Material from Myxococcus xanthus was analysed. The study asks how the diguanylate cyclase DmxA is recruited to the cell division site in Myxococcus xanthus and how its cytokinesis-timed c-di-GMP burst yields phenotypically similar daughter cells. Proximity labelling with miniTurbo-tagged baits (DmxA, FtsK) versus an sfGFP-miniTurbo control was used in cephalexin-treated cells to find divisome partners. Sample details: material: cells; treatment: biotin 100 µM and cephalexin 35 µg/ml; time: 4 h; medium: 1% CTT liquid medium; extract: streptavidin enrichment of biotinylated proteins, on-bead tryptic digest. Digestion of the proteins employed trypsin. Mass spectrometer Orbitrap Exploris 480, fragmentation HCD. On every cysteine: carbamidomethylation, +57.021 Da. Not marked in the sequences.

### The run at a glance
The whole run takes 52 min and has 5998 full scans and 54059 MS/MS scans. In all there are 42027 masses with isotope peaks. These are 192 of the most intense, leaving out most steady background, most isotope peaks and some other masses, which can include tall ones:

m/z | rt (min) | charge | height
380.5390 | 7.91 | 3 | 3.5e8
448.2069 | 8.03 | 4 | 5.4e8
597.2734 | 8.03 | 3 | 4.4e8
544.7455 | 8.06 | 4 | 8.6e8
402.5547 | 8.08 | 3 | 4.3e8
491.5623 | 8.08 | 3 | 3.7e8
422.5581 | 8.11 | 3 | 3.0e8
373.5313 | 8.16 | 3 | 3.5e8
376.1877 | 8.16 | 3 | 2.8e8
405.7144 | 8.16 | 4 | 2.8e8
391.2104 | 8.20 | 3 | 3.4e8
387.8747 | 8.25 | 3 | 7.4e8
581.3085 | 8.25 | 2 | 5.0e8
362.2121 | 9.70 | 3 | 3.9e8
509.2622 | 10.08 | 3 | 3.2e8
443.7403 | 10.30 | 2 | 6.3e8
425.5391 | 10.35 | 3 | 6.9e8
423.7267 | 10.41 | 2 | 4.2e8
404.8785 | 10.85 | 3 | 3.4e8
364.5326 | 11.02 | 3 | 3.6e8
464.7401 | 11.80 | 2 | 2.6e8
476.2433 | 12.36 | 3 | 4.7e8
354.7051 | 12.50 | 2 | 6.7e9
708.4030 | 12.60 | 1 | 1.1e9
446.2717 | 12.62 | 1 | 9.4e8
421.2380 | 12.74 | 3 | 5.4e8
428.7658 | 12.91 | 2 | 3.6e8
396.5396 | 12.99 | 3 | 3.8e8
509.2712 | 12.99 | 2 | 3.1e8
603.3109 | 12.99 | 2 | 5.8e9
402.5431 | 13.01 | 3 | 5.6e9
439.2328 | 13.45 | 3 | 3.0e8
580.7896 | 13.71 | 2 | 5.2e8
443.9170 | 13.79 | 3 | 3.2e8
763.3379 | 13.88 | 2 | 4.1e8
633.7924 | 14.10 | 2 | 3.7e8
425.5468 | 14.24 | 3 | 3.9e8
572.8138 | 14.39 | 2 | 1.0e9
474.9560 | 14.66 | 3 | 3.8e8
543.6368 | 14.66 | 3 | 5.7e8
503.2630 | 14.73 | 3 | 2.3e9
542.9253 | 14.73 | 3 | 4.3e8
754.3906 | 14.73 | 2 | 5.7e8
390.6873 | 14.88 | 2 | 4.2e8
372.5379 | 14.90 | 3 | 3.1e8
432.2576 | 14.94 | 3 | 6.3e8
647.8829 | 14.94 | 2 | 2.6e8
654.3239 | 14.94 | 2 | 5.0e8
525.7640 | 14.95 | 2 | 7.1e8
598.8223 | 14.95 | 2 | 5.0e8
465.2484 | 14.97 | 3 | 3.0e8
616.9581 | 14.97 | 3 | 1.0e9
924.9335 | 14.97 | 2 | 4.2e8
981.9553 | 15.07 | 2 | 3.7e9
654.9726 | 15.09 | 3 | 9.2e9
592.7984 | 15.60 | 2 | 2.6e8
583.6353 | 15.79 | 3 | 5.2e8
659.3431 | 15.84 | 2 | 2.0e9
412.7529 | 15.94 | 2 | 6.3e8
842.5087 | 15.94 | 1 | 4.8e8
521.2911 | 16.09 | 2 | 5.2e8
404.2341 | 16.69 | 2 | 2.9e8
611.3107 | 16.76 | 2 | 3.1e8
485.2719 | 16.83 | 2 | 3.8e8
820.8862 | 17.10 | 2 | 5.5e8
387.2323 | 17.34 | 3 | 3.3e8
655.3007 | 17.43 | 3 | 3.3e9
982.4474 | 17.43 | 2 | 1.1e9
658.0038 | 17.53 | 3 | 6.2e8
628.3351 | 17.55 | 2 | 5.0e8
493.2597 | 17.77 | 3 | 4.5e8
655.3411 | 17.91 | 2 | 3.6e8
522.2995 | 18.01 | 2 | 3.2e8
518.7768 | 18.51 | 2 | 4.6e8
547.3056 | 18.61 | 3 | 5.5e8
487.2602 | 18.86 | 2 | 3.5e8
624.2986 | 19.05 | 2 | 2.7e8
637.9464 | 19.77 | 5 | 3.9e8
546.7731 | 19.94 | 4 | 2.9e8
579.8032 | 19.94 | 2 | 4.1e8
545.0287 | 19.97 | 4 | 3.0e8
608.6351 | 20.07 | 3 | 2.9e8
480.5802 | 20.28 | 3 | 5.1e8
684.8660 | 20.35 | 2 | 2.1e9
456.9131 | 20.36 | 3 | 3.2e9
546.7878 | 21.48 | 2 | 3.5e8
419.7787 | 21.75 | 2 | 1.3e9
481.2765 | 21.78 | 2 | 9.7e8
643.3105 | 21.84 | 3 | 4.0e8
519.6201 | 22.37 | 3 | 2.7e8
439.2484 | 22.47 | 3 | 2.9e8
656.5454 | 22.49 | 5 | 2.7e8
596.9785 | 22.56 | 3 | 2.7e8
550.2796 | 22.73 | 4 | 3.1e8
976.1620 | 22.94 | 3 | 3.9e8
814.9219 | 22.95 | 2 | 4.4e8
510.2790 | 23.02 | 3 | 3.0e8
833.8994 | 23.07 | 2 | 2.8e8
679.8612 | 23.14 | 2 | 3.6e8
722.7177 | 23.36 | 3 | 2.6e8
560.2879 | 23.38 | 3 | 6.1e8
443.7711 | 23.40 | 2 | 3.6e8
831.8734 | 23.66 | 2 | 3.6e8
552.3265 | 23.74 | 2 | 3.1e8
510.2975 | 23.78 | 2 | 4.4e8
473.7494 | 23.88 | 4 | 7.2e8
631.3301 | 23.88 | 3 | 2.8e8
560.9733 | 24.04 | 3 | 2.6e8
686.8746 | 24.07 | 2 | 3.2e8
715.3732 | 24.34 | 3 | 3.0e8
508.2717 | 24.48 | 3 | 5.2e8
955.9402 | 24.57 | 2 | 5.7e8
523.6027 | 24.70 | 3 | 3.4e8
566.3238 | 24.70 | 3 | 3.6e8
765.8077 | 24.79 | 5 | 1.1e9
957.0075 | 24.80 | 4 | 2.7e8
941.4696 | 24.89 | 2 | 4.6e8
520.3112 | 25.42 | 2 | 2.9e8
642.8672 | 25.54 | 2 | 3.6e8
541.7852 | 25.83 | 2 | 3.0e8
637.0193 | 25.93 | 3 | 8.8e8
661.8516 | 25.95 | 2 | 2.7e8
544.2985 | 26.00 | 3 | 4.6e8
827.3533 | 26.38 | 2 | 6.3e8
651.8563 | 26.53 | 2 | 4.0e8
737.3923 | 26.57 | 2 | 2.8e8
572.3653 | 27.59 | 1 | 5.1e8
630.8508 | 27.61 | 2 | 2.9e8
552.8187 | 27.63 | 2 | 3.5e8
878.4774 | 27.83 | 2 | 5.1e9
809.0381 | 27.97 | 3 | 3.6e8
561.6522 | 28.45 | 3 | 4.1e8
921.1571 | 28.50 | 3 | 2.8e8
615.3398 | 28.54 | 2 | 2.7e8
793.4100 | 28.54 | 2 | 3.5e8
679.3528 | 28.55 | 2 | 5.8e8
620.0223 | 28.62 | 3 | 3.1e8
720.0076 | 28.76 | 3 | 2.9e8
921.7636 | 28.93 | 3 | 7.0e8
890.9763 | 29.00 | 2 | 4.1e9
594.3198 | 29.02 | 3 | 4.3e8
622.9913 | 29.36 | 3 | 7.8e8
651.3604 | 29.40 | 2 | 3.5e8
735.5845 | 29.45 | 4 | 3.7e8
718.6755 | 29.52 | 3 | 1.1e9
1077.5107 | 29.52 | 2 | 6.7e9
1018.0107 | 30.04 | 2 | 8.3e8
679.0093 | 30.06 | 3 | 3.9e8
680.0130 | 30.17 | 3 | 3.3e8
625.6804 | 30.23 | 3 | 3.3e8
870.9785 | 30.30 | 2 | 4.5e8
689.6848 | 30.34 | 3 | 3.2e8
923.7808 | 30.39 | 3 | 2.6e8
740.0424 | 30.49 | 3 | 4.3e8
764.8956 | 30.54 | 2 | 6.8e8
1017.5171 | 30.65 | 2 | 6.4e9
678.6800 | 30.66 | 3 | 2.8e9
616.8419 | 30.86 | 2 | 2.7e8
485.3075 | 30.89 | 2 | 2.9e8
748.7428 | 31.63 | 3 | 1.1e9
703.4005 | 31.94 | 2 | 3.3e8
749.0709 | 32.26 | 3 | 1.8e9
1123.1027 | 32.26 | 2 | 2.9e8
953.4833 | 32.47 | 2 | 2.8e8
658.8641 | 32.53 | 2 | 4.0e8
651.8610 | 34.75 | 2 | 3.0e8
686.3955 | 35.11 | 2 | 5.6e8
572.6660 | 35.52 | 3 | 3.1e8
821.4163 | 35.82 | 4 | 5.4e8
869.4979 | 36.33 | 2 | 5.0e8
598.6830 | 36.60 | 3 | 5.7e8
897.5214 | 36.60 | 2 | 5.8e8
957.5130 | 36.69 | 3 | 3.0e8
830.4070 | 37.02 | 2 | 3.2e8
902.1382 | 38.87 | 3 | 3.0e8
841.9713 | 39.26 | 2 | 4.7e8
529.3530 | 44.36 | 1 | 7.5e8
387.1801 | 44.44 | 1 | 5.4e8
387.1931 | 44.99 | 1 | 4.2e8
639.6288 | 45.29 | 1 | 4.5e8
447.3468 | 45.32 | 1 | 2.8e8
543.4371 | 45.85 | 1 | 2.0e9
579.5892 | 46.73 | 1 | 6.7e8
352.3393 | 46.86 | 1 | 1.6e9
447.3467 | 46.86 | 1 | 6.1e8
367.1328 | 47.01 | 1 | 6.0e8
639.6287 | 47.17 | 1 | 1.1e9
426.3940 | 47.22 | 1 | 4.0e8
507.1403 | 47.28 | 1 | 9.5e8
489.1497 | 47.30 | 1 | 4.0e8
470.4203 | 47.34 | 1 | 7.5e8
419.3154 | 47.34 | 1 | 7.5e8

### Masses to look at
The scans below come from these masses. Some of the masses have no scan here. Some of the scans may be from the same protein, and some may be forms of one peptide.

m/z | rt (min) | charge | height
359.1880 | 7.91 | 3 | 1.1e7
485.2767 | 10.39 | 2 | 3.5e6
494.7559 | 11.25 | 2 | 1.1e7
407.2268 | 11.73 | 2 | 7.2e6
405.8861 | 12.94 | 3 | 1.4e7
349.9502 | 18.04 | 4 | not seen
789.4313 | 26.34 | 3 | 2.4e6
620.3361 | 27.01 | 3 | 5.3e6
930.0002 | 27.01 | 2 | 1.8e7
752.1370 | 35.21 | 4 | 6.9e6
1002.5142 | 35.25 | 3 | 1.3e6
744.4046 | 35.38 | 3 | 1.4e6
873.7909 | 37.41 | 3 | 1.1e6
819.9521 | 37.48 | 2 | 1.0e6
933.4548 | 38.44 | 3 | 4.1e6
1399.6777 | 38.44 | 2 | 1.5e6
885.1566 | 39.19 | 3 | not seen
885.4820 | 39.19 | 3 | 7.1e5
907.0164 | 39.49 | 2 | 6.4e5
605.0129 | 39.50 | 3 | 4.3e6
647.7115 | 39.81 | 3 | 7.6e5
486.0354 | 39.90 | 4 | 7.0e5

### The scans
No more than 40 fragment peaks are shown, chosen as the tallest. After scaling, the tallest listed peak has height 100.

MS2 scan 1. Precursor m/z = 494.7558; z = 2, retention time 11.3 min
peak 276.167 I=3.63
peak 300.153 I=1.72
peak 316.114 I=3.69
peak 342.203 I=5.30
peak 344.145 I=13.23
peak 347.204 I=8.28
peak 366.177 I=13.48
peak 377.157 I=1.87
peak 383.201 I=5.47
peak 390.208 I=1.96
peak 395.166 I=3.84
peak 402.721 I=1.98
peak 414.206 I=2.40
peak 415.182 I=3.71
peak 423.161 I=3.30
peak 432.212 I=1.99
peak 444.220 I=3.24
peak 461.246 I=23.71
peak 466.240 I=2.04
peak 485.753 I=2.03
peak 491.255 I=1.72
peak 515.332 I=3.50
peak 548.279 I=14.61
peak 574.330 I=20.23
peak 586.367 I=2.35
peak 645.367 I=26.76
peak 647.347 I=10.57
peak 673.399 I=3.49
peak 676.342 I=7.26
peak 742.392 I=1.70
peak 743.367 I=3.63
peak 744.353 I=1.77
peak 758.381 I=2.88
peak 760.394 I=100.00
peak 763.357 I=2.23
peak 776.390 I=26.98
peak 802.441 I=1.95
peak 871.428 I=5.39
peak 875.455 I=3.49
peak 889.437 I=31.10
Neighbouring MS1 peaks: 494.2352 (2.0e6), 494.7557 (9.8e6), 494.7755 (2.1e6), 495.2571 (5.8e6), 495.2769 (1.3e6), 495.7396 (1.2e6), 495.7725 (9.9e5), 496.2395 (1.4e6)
Likeliest peptide: VEDALNATR
Certainty: secure
Could also be: -
Fragment matches:
276.167,y2
300.153,int DAL
316.114,int EDA
344.145,b3
347.204,y3
415.182,b4
444.220,y4-17
461.246,y4
485.753,parent-18(2+)
574.330,y5
645.367,y6
743.367,y7-17
760.394,y7
871.428,y8-18
889.437,y8
Another precursor seems to contribute: LVEVGTTNR (2+, m/z 494.78): b3 342.203, y3 390.208, y4 491.255, y5 548.279, y6 647.347, y7 776.390, y8 875.455

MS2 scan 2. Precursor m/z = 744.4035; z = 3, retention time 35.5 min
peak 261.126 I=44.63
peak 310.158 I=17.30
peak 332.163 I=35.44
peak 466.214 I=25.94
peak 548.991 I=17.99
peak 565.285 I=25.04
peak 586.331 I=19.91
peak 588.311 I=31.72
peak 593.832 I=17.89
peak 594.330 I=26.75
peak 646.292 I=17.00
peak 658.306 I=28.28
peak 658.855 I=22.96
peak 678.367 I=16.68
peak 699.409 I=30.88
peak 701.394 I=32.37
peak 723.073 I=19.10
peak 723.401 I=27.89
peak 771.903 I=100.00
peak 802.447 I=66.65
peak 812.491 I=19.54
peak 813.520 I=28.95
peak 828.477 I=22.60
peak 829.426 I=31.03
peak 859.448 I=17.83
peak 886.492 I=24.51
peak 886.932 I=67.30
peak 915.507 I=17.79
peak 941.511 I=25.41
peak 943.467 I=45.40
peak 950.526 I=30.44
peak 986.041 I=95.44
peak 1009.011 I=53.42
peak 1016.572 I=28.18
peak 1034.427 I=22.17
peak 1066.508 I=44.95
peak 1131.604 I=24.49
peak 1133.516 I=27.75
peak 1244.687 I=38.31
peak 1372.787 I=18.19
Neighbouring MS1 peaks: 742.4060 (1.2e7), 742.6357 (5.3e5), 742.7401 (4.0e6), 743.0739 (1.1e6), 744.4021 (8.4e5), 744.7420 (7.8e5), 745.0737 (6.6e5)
Likeliest peptide: M(ox)IAEDLGIKLDTITLQDLGR
Certainty: secure
Could also be: -
Fragment matches:
261.126,b2
332.163,b3
588.311,y5
701.394,y6
723.073,parent-64(3+)
802.447,y7
828.477,y15(2+)
886.492,b16(2+)
941.511,y17-18(2+)
950.526,y17(2+)
986.041,y18(2+)
1016.572,y9
1131.604,y10
1244.687,y11
1372.787,y12

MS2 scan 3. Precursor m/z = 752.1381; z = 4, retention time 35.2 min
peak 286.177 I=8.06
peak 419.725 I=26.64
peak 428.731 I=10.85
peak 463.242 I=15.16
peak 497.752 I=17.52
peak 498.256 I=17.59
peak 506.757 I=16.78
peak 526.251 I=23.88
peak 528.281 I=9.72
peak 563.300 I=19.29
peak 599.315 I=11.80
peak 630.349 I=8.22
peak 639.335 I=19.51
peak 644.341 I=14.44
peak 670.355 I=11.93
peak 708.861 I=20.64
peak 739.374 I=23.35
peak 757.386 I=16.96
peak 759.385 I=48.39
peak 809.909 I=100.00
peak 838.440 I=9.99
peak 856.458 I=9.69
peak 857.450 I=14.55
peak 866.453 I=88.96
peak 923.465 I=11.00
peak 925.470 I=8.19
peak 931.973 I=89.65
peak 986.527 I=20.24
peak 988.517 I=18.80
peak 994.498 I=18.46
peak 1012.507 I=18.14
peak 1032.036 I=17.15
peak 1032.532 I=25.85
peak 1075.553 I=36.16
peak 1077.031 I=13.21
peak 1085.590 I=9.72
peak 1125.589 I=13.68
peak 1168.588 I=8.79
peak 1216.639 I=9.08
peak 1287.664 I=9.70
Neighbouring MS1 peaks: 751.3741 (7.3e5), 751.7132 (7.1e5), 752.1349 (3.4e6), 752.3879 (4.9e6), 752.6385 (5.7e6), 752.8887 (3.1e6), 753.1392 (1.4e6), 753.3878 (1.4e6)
Likeliest peptide: TALQNAASVSSLMLTTEAMVAERPKEEK
Certainty: secure
Could also be: -
Fragment matches:
286.177,b3
528.281,b5
599.315,b6
630.349,y5
644.341,y11(2+)
670.355,b7
708.861,y12(2+)
739.374,b8-18
757.386,b8
759.385,y13(2+)
809.909,y14(2+)
838.440,b9-18
856.458,b9
857.450,y15-18(2+)
866.453,y15(2+)
923.465,y16-17(2+)
925.470,b10-18
931.973,y16(2+)
986.527,y8
988.517,y17(2+)
1012.507,b11-18
1032.036,y18(2+)
1032.532,y18(2+) iso1
1075.553,y19(2+)
1085.590,y9
1125.589,b12-18
1168.588,y21(2+)
1216.639,y10
1287.664,y11

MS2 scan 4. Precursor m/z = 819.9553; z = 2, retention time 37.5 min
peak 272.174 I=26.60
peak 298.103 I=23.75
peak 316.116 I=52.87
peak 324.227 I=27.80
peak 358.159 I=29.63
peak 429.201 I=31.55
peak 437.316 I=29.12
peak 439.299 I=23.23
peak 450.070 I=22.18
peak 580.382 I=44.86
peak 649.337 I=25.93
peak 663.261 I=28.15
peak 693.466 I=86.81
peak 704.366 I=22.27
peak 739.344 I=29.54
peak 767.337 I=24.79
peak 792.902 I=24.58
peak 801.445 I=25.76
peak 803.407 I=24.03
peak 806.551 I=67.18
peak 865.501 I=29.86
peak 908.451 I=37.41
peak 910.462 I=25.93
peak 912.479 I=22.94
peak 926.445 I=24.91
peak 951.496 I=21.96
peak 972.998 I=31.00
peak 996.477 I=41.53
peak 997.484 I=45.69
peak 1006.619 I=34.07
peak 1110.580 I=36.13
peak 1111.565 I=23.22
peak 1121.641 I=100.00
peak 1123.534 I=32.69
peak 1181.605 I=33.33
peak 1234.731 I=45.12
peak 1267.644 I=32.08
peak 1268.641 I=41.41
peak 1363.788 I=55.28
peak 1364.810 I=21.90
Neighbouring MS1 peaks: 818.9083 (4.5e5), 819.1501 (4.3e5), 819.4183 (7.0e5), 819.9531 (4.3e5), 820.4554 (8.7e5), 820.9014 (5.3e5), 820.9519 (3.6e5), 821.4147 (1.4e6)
Likeliest peptide: AGKPLLIIAEDIEGEA
Certainty: secure
Could also be: -
Fragment matches:
298.103,int AED-18
316.116,int AED
324.227,int PLL
358.159,int EDI
429.201,int IAED
437.316,int PLLI
439.299,b9(2+)
580.382,b6
693.466,b7
806.551,b8
1006.619,b10
1121.641,b11
1234.731,b12
1363.788,b13

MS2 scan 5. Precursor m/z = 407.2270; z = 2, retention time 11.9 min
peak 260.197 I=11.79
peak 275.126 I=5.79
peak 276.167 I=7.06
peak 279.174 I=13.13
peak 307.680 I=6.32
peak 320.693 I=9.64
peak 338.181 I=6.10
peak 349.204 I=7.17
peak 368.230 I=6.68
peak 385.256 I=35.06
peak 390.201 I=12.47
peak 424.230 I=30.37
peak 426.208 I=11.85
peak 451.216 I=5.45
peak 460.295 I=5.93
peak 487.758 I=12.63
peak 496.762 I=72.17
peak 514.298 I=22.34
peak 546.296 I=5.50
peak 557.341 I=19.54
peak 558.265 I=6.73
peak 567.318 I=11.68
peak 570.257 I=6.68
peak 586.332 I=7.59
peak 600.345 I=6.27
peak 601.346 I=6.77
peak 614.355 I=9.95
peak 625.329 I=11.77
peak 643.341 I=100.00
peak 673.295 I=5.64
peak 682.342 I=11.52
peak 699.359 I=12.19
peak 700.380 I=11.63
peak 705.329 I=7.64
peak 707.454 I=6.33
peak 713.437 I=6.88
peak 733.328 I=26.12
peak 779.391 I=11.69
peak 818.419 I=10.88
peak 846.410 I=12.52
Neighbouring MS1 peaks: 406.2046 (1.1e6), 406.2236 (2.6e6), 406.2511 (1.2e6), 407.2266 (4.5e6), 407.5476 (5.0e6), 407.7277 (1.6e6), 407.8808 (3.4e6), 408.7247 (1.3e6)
Likeliest peptide: AVEEPLR
Certainty: secure
Could also be: -
Fragment matches:
368.230,y3-17
385.256,y3
514.298,y4
625.329,y5-18
643.341,y5

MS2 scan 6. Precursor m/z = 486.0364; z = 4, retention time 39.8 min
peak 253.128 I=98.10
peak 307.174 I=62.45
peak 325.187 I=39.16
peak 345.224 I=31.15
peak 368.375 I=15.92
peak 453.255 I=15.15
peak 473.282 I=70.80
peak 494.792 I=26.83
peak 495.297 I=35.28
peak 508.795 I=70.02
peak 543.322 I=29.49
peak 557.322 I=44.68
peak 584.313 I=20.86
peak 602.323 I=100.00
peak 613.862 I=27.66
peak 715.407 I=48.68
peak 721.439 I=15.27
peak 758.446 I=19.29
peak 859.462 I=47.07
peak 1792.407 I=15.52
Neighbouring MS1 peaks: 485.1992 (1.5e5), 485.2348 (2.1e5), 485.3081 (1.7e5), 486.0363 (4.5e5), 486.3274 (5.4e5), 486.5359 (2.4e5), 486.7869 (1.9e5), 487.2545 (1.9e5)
Likeliest peptide: KISSMKDLLPILEQVAR
Certainty: probable
Could also be: -
Fragment matches:
345.224,y3
473.282,y4
508.795,b9(2+)
557.322,b10(2+)
584.313,y5-18
602.323,y5
613.862,b11(2+)
715.407,y6

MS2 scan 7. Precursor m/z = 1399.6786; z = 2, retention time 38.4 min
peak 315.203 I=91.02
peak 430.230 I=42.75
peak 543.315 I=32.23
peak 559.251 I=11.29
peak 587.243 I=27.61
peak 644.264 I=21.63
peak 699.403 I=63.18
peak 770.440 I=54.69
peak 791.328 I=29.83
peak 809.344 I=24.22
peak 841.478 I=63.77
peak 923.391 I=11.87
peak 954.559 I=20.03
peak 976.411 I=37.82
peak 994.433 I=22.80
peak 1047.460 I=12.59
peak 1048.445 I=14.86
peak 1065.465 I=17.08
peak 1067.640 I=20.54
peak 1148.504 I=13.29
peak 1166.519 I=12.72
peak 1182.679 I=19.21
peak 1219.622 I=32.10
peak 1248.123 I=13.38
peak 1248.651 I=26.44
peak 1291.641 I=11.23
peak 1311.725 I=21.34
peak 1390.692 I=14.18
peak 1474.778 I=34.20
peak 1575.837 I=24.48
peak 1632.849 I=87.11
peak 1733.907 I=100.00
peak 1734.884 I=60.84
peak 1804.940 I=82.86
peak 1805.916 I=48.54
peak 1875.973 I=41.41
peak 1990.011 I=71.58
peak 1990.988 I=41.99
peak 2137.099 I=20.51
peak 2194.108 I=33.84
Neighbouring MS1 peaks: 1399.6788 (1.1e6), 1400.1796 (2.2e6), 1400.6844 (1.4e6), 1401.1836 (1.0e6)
Likeliest peptide: ESSGPFGFNAATGTYEDLLAAGVIDPAK
Certainty: secure
Could also be: -
Fragment matches:
315.203,y3
430.230,y4
543.315,y5
587.243,b6-18
644.264,b7-18
699.403,y7
770.440,y8
791.328,b8-18
809.344,b8
841.478,y9
923.391,b9
954.559,y10
976.411,b10-18
994.433,b10
1047.460,b11-18
1048.445,b11-17
1065.465,b11
1067.640,y11
1148.504,b12-18
1166.519,b12
1182.679,y12
1219.622,y24(2+)
1248.123,y25(2+)
1291.641,y26(2+)
1311.725,y13
1390.692,parent-18(2+)
1474.778,y14
1575.837,y15
1632.849,y16
1733.907,y17
1804.940,y18
1875.973,y19
1990.011,y20
2137.099,y21
2194.108,y22

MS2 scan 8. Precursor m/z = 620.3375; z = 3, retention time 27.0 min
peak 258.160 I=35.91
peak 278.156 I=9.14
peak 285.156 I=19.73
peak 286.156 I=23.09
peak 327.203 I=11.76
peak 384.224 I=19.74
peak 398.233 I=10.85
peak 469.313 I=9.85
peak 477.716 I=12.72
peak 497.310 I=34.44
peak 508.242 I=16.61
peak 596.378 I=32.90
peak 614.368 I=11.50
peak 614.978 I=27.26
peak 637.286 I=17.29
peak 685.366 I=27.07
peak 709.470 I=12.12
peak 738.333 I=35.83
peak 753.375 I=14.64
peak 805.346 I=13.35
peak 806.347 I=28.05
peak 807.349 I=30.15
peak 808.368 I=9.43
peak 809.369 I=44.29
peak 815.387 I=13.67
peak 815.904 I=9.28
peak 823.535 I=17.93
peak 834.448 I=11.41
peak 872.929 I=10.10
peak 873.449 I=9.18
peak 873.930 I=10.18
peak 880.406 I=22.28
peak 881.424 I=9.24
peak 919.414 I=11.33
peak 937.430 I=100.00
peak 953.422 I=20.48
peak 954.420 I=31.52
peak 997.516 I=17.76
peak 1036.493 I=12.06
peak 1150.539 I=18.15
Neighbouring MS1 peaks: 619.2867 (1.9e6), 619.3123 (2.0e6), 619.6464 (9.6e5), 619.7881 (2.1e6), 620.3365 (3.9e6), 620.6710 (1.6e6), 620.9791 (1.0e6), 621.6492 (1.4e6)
Likeliest peptide: LVGGVAVINVGAATETEMK
Certainty: secure
Could also be: -
Fragment matches:
278.156,y2
285.156,int GGVA
327.203,b4
384.224,int INVG
469.313,a6
497.310,b6
508.242,y4
596.378,b7
637.286,y5
709.470,b8
738.333,y6
809.369,y7
873.449,y18(2+)
880.406,y8
919.414,y9-18
937.430,y9
1036.493,y10
1150.539,y11

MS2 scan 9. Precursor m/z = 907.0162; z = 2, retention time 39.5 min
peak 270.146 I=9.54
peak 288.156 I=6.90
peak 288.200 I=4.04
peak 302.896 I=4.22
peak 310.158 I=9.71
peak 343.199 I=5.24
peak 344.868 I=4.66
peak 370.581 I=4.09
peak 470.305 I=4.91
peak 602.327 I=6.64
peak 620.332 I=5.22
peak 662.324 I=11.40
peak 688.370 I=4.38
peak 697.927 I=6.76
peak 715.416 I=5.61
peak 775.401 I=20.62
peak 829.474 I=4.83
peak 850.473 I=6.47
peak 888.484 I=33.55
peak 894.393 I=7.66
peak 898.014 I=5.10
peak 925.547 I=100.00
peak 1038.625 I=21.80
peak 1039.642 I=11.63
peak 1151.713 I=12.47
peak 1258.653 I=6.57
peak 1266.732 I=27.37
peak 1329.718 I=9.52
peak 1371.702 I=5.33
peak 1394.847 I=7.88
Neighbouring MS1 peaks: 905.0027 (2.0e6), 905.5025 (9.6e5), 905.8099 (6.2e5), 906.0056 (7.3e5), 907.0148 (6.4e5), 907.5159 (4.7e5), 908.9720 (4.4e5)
Likeliest peptide: ISSMKDLLPILEQVAR
Certainty: secure
Could also be: -
Fragment matches:
270.146,b3-18
288.156,b3
602.327,y5
662.324,b6
697.927,y12(2+)
715.416,y6
775.401,b7
850.473,y15(2+)
888.484,b8
898.014,parent-18(2+)
925.547,y8
1038.625,y9
1151.713,y10
1266.732,y11
1394.847,y12

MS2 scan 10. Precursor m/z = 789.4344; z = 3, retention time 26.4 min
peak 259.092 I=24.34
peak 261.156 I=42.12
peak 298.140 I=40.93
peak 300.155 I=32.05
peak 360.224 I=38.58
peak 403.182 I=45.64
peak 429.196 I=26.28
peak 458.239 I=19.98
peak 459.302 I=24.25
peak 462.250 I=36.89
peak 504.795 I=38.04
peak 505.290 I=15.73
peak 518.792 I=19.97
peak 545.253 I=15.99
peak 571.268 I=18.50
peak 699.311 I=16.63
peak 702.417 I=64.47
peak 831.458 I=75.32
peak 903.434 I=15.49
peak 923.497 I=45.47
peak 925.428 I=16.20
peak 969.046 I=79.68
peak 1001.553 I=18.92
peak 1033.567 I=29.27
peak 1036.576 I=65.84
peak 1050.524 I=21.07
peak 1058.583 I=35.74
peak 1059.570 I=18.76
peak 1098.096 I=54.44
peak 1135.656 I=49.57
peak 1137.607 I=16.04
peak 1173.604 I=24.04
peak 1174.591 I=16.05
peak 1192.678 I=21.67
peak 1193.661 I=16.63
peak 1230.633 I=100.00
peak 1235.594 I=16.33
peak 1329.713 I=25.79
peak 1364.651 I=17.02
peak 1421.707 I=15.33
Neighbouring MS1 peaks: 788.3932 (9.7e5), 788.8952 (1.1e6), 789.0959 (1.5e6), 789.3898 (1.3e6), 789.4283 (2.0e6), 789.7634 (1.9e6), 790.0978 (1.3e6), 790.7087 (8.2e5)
Likeliest peptide: AVEEPLRQIVGN(deam)GGLEGSVVVNK via the M+1 peak
Certainty: probable
Could also be: -
Fragment matches:
259.092,int EE
261.156,y2
300.155,b3
360.224,y3
429.196,b4
462.250,b8(2+)
518.792,b9(2+)
702.417,y7
831.458,y8
923.497,b8
969.046,y19(2+)
1001.553,y10
1033.567,y20(2+)
1036.576,b9
1058.583,y11
1098.096,y21(2+)
1135.656,b10
1173.604,y12
1192.678,b11
1230.633,y13
1329.713,y14

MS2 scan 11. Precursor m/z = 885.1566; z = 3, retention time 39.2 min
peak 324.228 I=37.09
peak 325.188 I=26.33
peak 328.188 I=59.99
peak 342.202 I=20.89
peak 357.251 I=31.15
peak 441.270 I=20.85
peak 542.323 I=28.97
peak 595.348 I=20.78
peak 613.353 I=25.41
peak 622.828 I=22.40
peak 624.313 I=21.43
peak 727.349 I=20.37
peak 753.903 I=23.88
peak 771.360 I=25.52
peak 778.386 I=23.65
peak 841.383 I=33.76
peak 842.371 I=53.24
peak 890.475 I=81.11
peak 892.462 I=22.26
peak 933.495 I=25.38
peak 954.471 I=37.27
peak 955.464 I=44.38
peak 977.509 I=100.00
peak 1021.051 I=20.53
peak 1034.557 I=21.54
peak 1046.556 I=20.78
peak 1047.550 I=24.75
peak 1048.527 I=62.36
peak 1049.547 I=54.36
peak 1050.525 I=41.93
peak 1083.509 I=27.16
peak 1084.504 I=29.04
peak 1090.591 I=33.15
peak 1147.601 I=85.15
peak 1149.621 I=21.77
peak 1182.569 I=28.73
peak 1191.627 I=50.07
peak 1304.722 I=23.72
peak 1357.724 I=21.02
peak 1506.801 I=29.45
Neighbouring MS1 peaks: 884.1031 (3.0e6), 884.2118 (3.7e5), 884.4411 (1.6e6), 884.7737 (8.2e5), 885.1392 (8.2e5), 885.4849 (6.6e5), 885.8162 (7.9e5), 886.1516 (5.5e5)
Likeliest peptide: VEVLATPINPSDILTLSGQYGQLPK
Certainty: probable
Could also be: -
Fragment matches:
325.188,int PIN
328.188,b3
342.202,int EVL
357.251,y3
441.270,b4
542.323,y5
595.348,b6-18
613.353,b6
890.475,y8
977.509,y9
1021.051,y19(2+)
1090.591,y10
1191.627,y11
1304.722,y12

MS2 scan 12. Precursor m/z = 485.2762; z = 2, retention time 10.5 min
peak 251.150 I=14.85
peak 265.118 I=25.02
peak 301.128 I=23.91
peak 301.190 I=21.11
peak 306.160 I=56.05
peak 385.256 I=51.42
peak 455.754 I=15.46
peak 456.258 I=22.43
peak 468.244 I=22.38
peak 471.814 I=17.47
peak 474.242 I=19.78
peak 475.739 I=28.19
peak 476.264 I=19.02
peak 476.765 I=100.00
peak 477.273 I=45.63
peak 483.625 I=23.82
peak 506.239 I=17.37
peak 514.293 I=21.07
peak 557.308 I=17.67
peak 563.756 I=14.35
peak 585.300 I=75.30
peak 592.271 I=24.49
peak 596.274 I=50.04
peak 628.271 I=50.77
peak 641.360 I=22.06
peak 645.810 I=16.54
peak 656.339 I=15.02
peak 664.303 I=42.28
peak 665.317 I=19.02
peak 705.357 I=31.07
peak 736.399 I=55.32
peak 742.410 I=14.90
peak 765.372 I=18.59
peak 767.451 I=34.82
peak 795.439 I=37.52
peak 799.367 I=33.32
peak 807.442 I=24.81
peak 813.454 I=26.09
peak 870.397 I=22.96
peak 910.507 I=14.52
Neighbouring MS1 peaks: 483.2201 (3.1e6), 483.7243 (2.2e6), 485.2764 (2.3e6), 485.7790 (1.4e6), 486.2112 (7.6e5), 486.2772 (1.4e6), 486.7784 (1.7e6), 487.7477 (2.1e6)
Likeliest peptide: RAVEEPLR
Certainty: secure
Could also be: -
Fragment matches:
385.256,y3
456.258,b4
476.765,parent-17(2+)
514.293,y4
557.308,a5
585.300,b5
742.410,y6
795.439,b7
813.454,y7

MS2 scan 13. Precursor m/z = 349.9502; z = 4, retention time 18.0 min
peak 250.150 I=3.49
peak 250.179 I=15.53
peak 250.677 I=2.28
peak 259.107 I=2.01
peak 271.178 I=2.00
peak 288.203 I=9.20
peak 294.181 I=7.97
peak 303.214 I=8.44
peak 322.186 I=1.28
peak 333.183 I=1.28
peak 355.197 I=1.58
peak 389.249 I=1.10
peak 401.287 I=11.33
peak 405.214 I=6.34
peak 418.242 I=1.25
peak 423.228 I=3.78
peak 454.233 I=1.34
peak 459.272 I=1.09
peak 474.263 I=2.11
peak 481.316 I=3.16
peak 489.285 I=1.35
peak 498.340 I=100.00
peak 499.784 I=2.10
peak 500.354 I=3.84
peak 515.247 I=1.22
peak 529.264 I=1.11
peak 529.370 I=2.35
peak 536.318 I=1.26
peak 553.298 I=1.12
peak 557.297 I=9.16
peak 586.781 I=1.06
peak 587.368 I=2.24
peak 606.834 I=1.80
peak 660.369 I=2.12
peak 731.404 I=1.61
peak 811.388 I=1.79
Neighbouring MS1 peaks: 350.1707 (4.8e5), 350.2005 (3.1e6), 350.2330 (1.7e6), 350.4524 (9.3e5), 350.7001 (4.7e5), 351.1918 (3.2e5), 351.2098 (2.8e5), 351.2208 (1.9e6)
Likeliest peptide: unassigned

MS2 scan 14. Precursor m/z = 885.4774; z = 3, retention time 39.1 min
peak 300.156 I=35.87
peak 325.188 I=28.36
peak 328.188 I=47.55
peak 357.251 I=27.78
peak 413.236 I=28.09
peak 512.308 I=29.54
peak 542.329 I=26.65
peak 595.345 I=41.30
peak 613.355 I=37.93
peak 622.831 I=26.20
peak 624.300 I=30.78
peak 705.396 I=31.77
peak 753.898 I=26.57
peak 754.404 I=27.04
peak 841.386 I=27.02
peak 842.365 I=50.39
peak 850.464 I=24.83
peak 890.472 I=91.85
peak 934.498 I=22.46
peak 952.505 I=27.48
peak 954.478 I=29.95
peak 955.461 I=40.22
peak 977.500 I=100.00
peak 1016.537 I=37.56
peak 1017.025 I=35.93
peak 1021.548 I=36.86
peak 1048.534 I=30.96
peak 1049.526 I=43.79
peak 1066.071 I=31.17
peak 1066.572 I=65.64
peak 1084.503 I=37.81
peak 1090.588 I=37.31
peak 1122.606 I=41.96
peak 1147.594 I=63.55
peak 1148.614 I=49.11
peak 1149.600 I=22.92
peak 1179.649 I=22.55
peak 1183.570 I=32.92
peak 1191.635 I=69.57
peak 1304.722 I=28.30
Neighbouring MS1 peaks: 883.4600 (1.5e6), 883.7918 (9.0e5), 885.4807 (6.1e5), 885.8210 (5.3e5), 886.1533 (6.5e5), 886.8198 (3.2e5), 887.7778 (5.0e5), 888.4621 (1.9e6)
Against scan 11, the neutral mass is about 0.96 Da heavier. Shared peaks include that scan's b6, y3, y5, y8, y9, y10, y11 and y12. Moved by the same mass, divided by the ion's charge: scan 11's y19(2+) to 1021.548.
Likeliest peptide: VEVLATPIN(deam)PSDILTLSGQYGQLPK
Certainty: probable
Could also be: -
Fragment matches:
328.188,b3
357.251,y3
512.308,b5
542.329,y5
595.345,b6-18
613.355,b6
705.396,y6
890.472,y8
977.500,y9
1021.548,y19(2+)
1090.588,y10
1122.606,b11
1191.635,y11
1304.722,y12

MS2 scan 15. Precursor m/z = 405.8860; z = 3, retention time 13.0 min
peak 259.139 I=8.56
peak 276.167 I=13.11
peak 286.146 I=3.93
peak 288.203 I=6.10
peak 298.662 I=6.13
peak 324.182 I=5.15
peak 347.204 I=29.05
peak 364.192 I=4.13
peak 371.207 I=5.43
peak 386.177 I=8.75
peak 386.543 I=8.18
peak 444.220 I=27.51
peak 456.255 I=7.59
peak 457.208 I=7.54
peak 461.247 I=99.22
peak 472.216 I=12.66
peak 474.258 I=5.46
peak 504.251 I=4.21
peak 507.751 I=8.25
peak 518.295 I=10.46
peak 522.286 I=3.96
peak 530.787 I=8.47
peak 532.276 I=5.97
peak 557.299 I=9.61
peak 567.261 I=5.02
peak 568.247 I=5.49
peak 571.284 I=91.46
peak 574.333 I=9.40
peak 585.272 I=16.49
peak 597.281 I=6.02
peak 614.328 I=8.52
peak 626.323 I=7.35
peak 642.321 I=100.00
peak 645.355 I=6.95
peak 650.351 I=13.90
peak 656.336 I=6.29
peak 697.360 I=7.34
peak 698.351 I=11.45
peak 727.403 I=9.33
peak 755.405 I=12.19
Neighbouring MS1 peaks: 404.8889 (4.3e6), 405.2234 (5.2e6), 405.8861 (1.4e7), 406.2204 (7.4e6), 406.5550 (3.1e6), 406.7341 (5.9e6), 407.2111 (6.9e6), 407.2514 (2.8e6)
Against scan 1, this peptide measures about 227.14 Da heavier. Recurring here: scan 1's y2, y3, y4 and y5. Moved by the same mass: scan 1's b3 to 571.284 (b5 here), b4 to 642.321 (b6 here).
Likeliest peptide: ARVEDALNATR
Certainty: secure
Could also be: -
Fragment matches:
259.139,y2-17
276.167,y2
286.146,b5(2+)
347.204,y3
444.220,y4-17
456.255,b4
461.247,y4
557.299,y5-17
571.284,b5
574.333,y5
614.328,a6
642.321,b6
755.405,b7

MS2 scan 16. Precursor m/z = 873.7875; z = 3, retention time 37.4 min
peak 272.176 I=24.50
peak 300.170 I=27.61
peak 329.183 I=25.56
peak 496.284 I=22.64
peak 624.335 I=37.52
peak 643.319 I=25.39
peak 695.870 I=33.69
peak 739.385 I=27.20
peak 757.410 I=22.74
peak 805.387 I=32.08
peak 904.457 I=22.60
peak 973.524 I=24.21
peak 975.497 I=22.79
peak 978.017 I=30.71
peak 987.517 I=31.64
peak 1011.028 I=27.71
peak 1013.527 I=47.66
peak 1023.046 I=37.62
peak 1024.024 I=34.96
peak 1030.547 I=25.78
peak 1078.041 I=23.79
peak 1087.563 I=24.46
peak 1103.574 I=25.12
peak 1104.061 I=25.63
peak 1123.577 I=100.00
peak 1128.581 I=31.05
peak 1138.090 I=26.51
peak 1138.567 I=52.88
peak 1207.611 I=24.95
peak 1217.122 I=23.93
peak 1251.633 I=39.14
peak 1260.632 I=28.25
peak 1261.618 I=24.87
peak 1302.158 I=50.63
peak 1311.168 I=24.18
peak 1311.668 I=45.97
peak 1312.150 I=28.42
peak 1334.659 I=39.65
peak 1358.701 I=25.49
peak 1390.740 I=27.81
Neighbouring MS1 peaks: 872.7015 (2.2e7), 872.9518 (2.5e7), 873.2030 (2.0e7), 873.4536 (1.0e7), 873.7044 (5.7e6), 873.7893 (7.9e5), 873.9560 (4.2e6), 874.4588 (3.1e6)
Likeliest peptide: TALQNAASVSSLMLTTEAMVAERPK
Certainty: uncertain
Could also be: -
Fragment matches:
739.385,b8-18
975.497,y18(2+)
1011.028,y19(2+)
1013.527,y9-17
1030.547,y9
1103.574,y21(2+)

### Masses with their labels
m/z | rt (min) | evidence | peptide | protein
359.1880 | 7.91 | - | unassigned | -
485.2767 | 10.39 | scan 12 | RAVEEPLR | groEL2
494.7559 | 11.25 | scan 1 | VEDALNATR | groEL2
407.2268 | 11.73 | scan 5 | AVEEPLR | groEL2
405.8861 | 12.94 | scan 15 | ARVEDALNATR | groEL2
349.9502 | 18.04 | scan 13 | unassigned | -
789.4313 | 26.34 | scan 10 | AVEEPLRQIVGN(deam)GGLEGSVVVNK via the M+1 peak | groEL2
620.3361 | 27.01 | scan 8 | LVGGVAVINVGAATETEMK | groEL2 (or a close relative)
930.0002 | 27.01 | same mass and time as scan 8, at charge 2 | LVGGVAVINVGAATETEMK | groEL2 (or a close relative)
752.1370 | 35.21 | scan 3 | TALQNAASVSSLMLTTEAMVAERPKEEK | groEL2
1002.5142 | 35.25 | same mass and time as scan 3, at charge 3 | TALQNAASVSSLMLTTEAMVAERPKEEK | groEL2
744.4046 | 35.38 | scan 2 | M(ox)IAEDLGIKLDTITLQDLGR | groEL2
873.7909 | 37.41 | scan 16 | TALQNAASVSSLMLTTEAMVAERPK (uncertain) | groEL2, if the peptide is right
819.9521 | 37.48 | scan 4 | AGKPLLIIAEDIEGEA | groEL2
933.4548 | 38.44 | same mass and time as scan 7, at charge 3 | ESSGPFGFNAATGTYEDLLAAGVIDPAK | groEL2
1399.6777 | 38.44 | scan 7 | ESSGPFGFNAATGTYEDLLAAGVIDPAK | groEL2
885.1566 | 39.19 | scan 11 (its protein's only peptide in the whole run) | VEVLATPINPSDILTLSGQYGQLPK | enoyl-[acyl-carrier-protein] reductase (Q1DE16) (rests on one peptide)
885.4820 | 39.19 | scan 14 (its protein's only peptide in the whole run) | VEVLATPIN(deam)PSDILTLSGQYGQLPK | enoyl-[acyl-carrier-protein] reductase (Q1DE16) (rests on one peptide)
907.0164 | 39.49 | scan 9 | ISSMKDLLPILEQVAR | groEL2
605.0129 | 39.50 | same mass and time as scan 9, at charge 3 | ISSMKDLLPILEQVAR | groEL2
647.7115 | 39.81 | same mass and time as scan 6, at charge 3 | KISSMKDLLPILEQVAR | groEL2
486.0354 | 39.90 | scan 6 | KISSMKDLLPILEQVAR | groEL2

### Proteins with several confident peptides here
- Scans 1, 2, 3, 4, 5, 6, 7, 8, 9, 10, 12 and 15: 12 peptides of Chaperonin GroEL 2 (groEL2, Q1D2S1). These scans cover residues 225-257, 299-318, 371-389, 393-403, 443-466, 469-496 and 500-527 of its 549 residues. 1 of the peptides could also come from a close relative. Scan 16 may belong here too.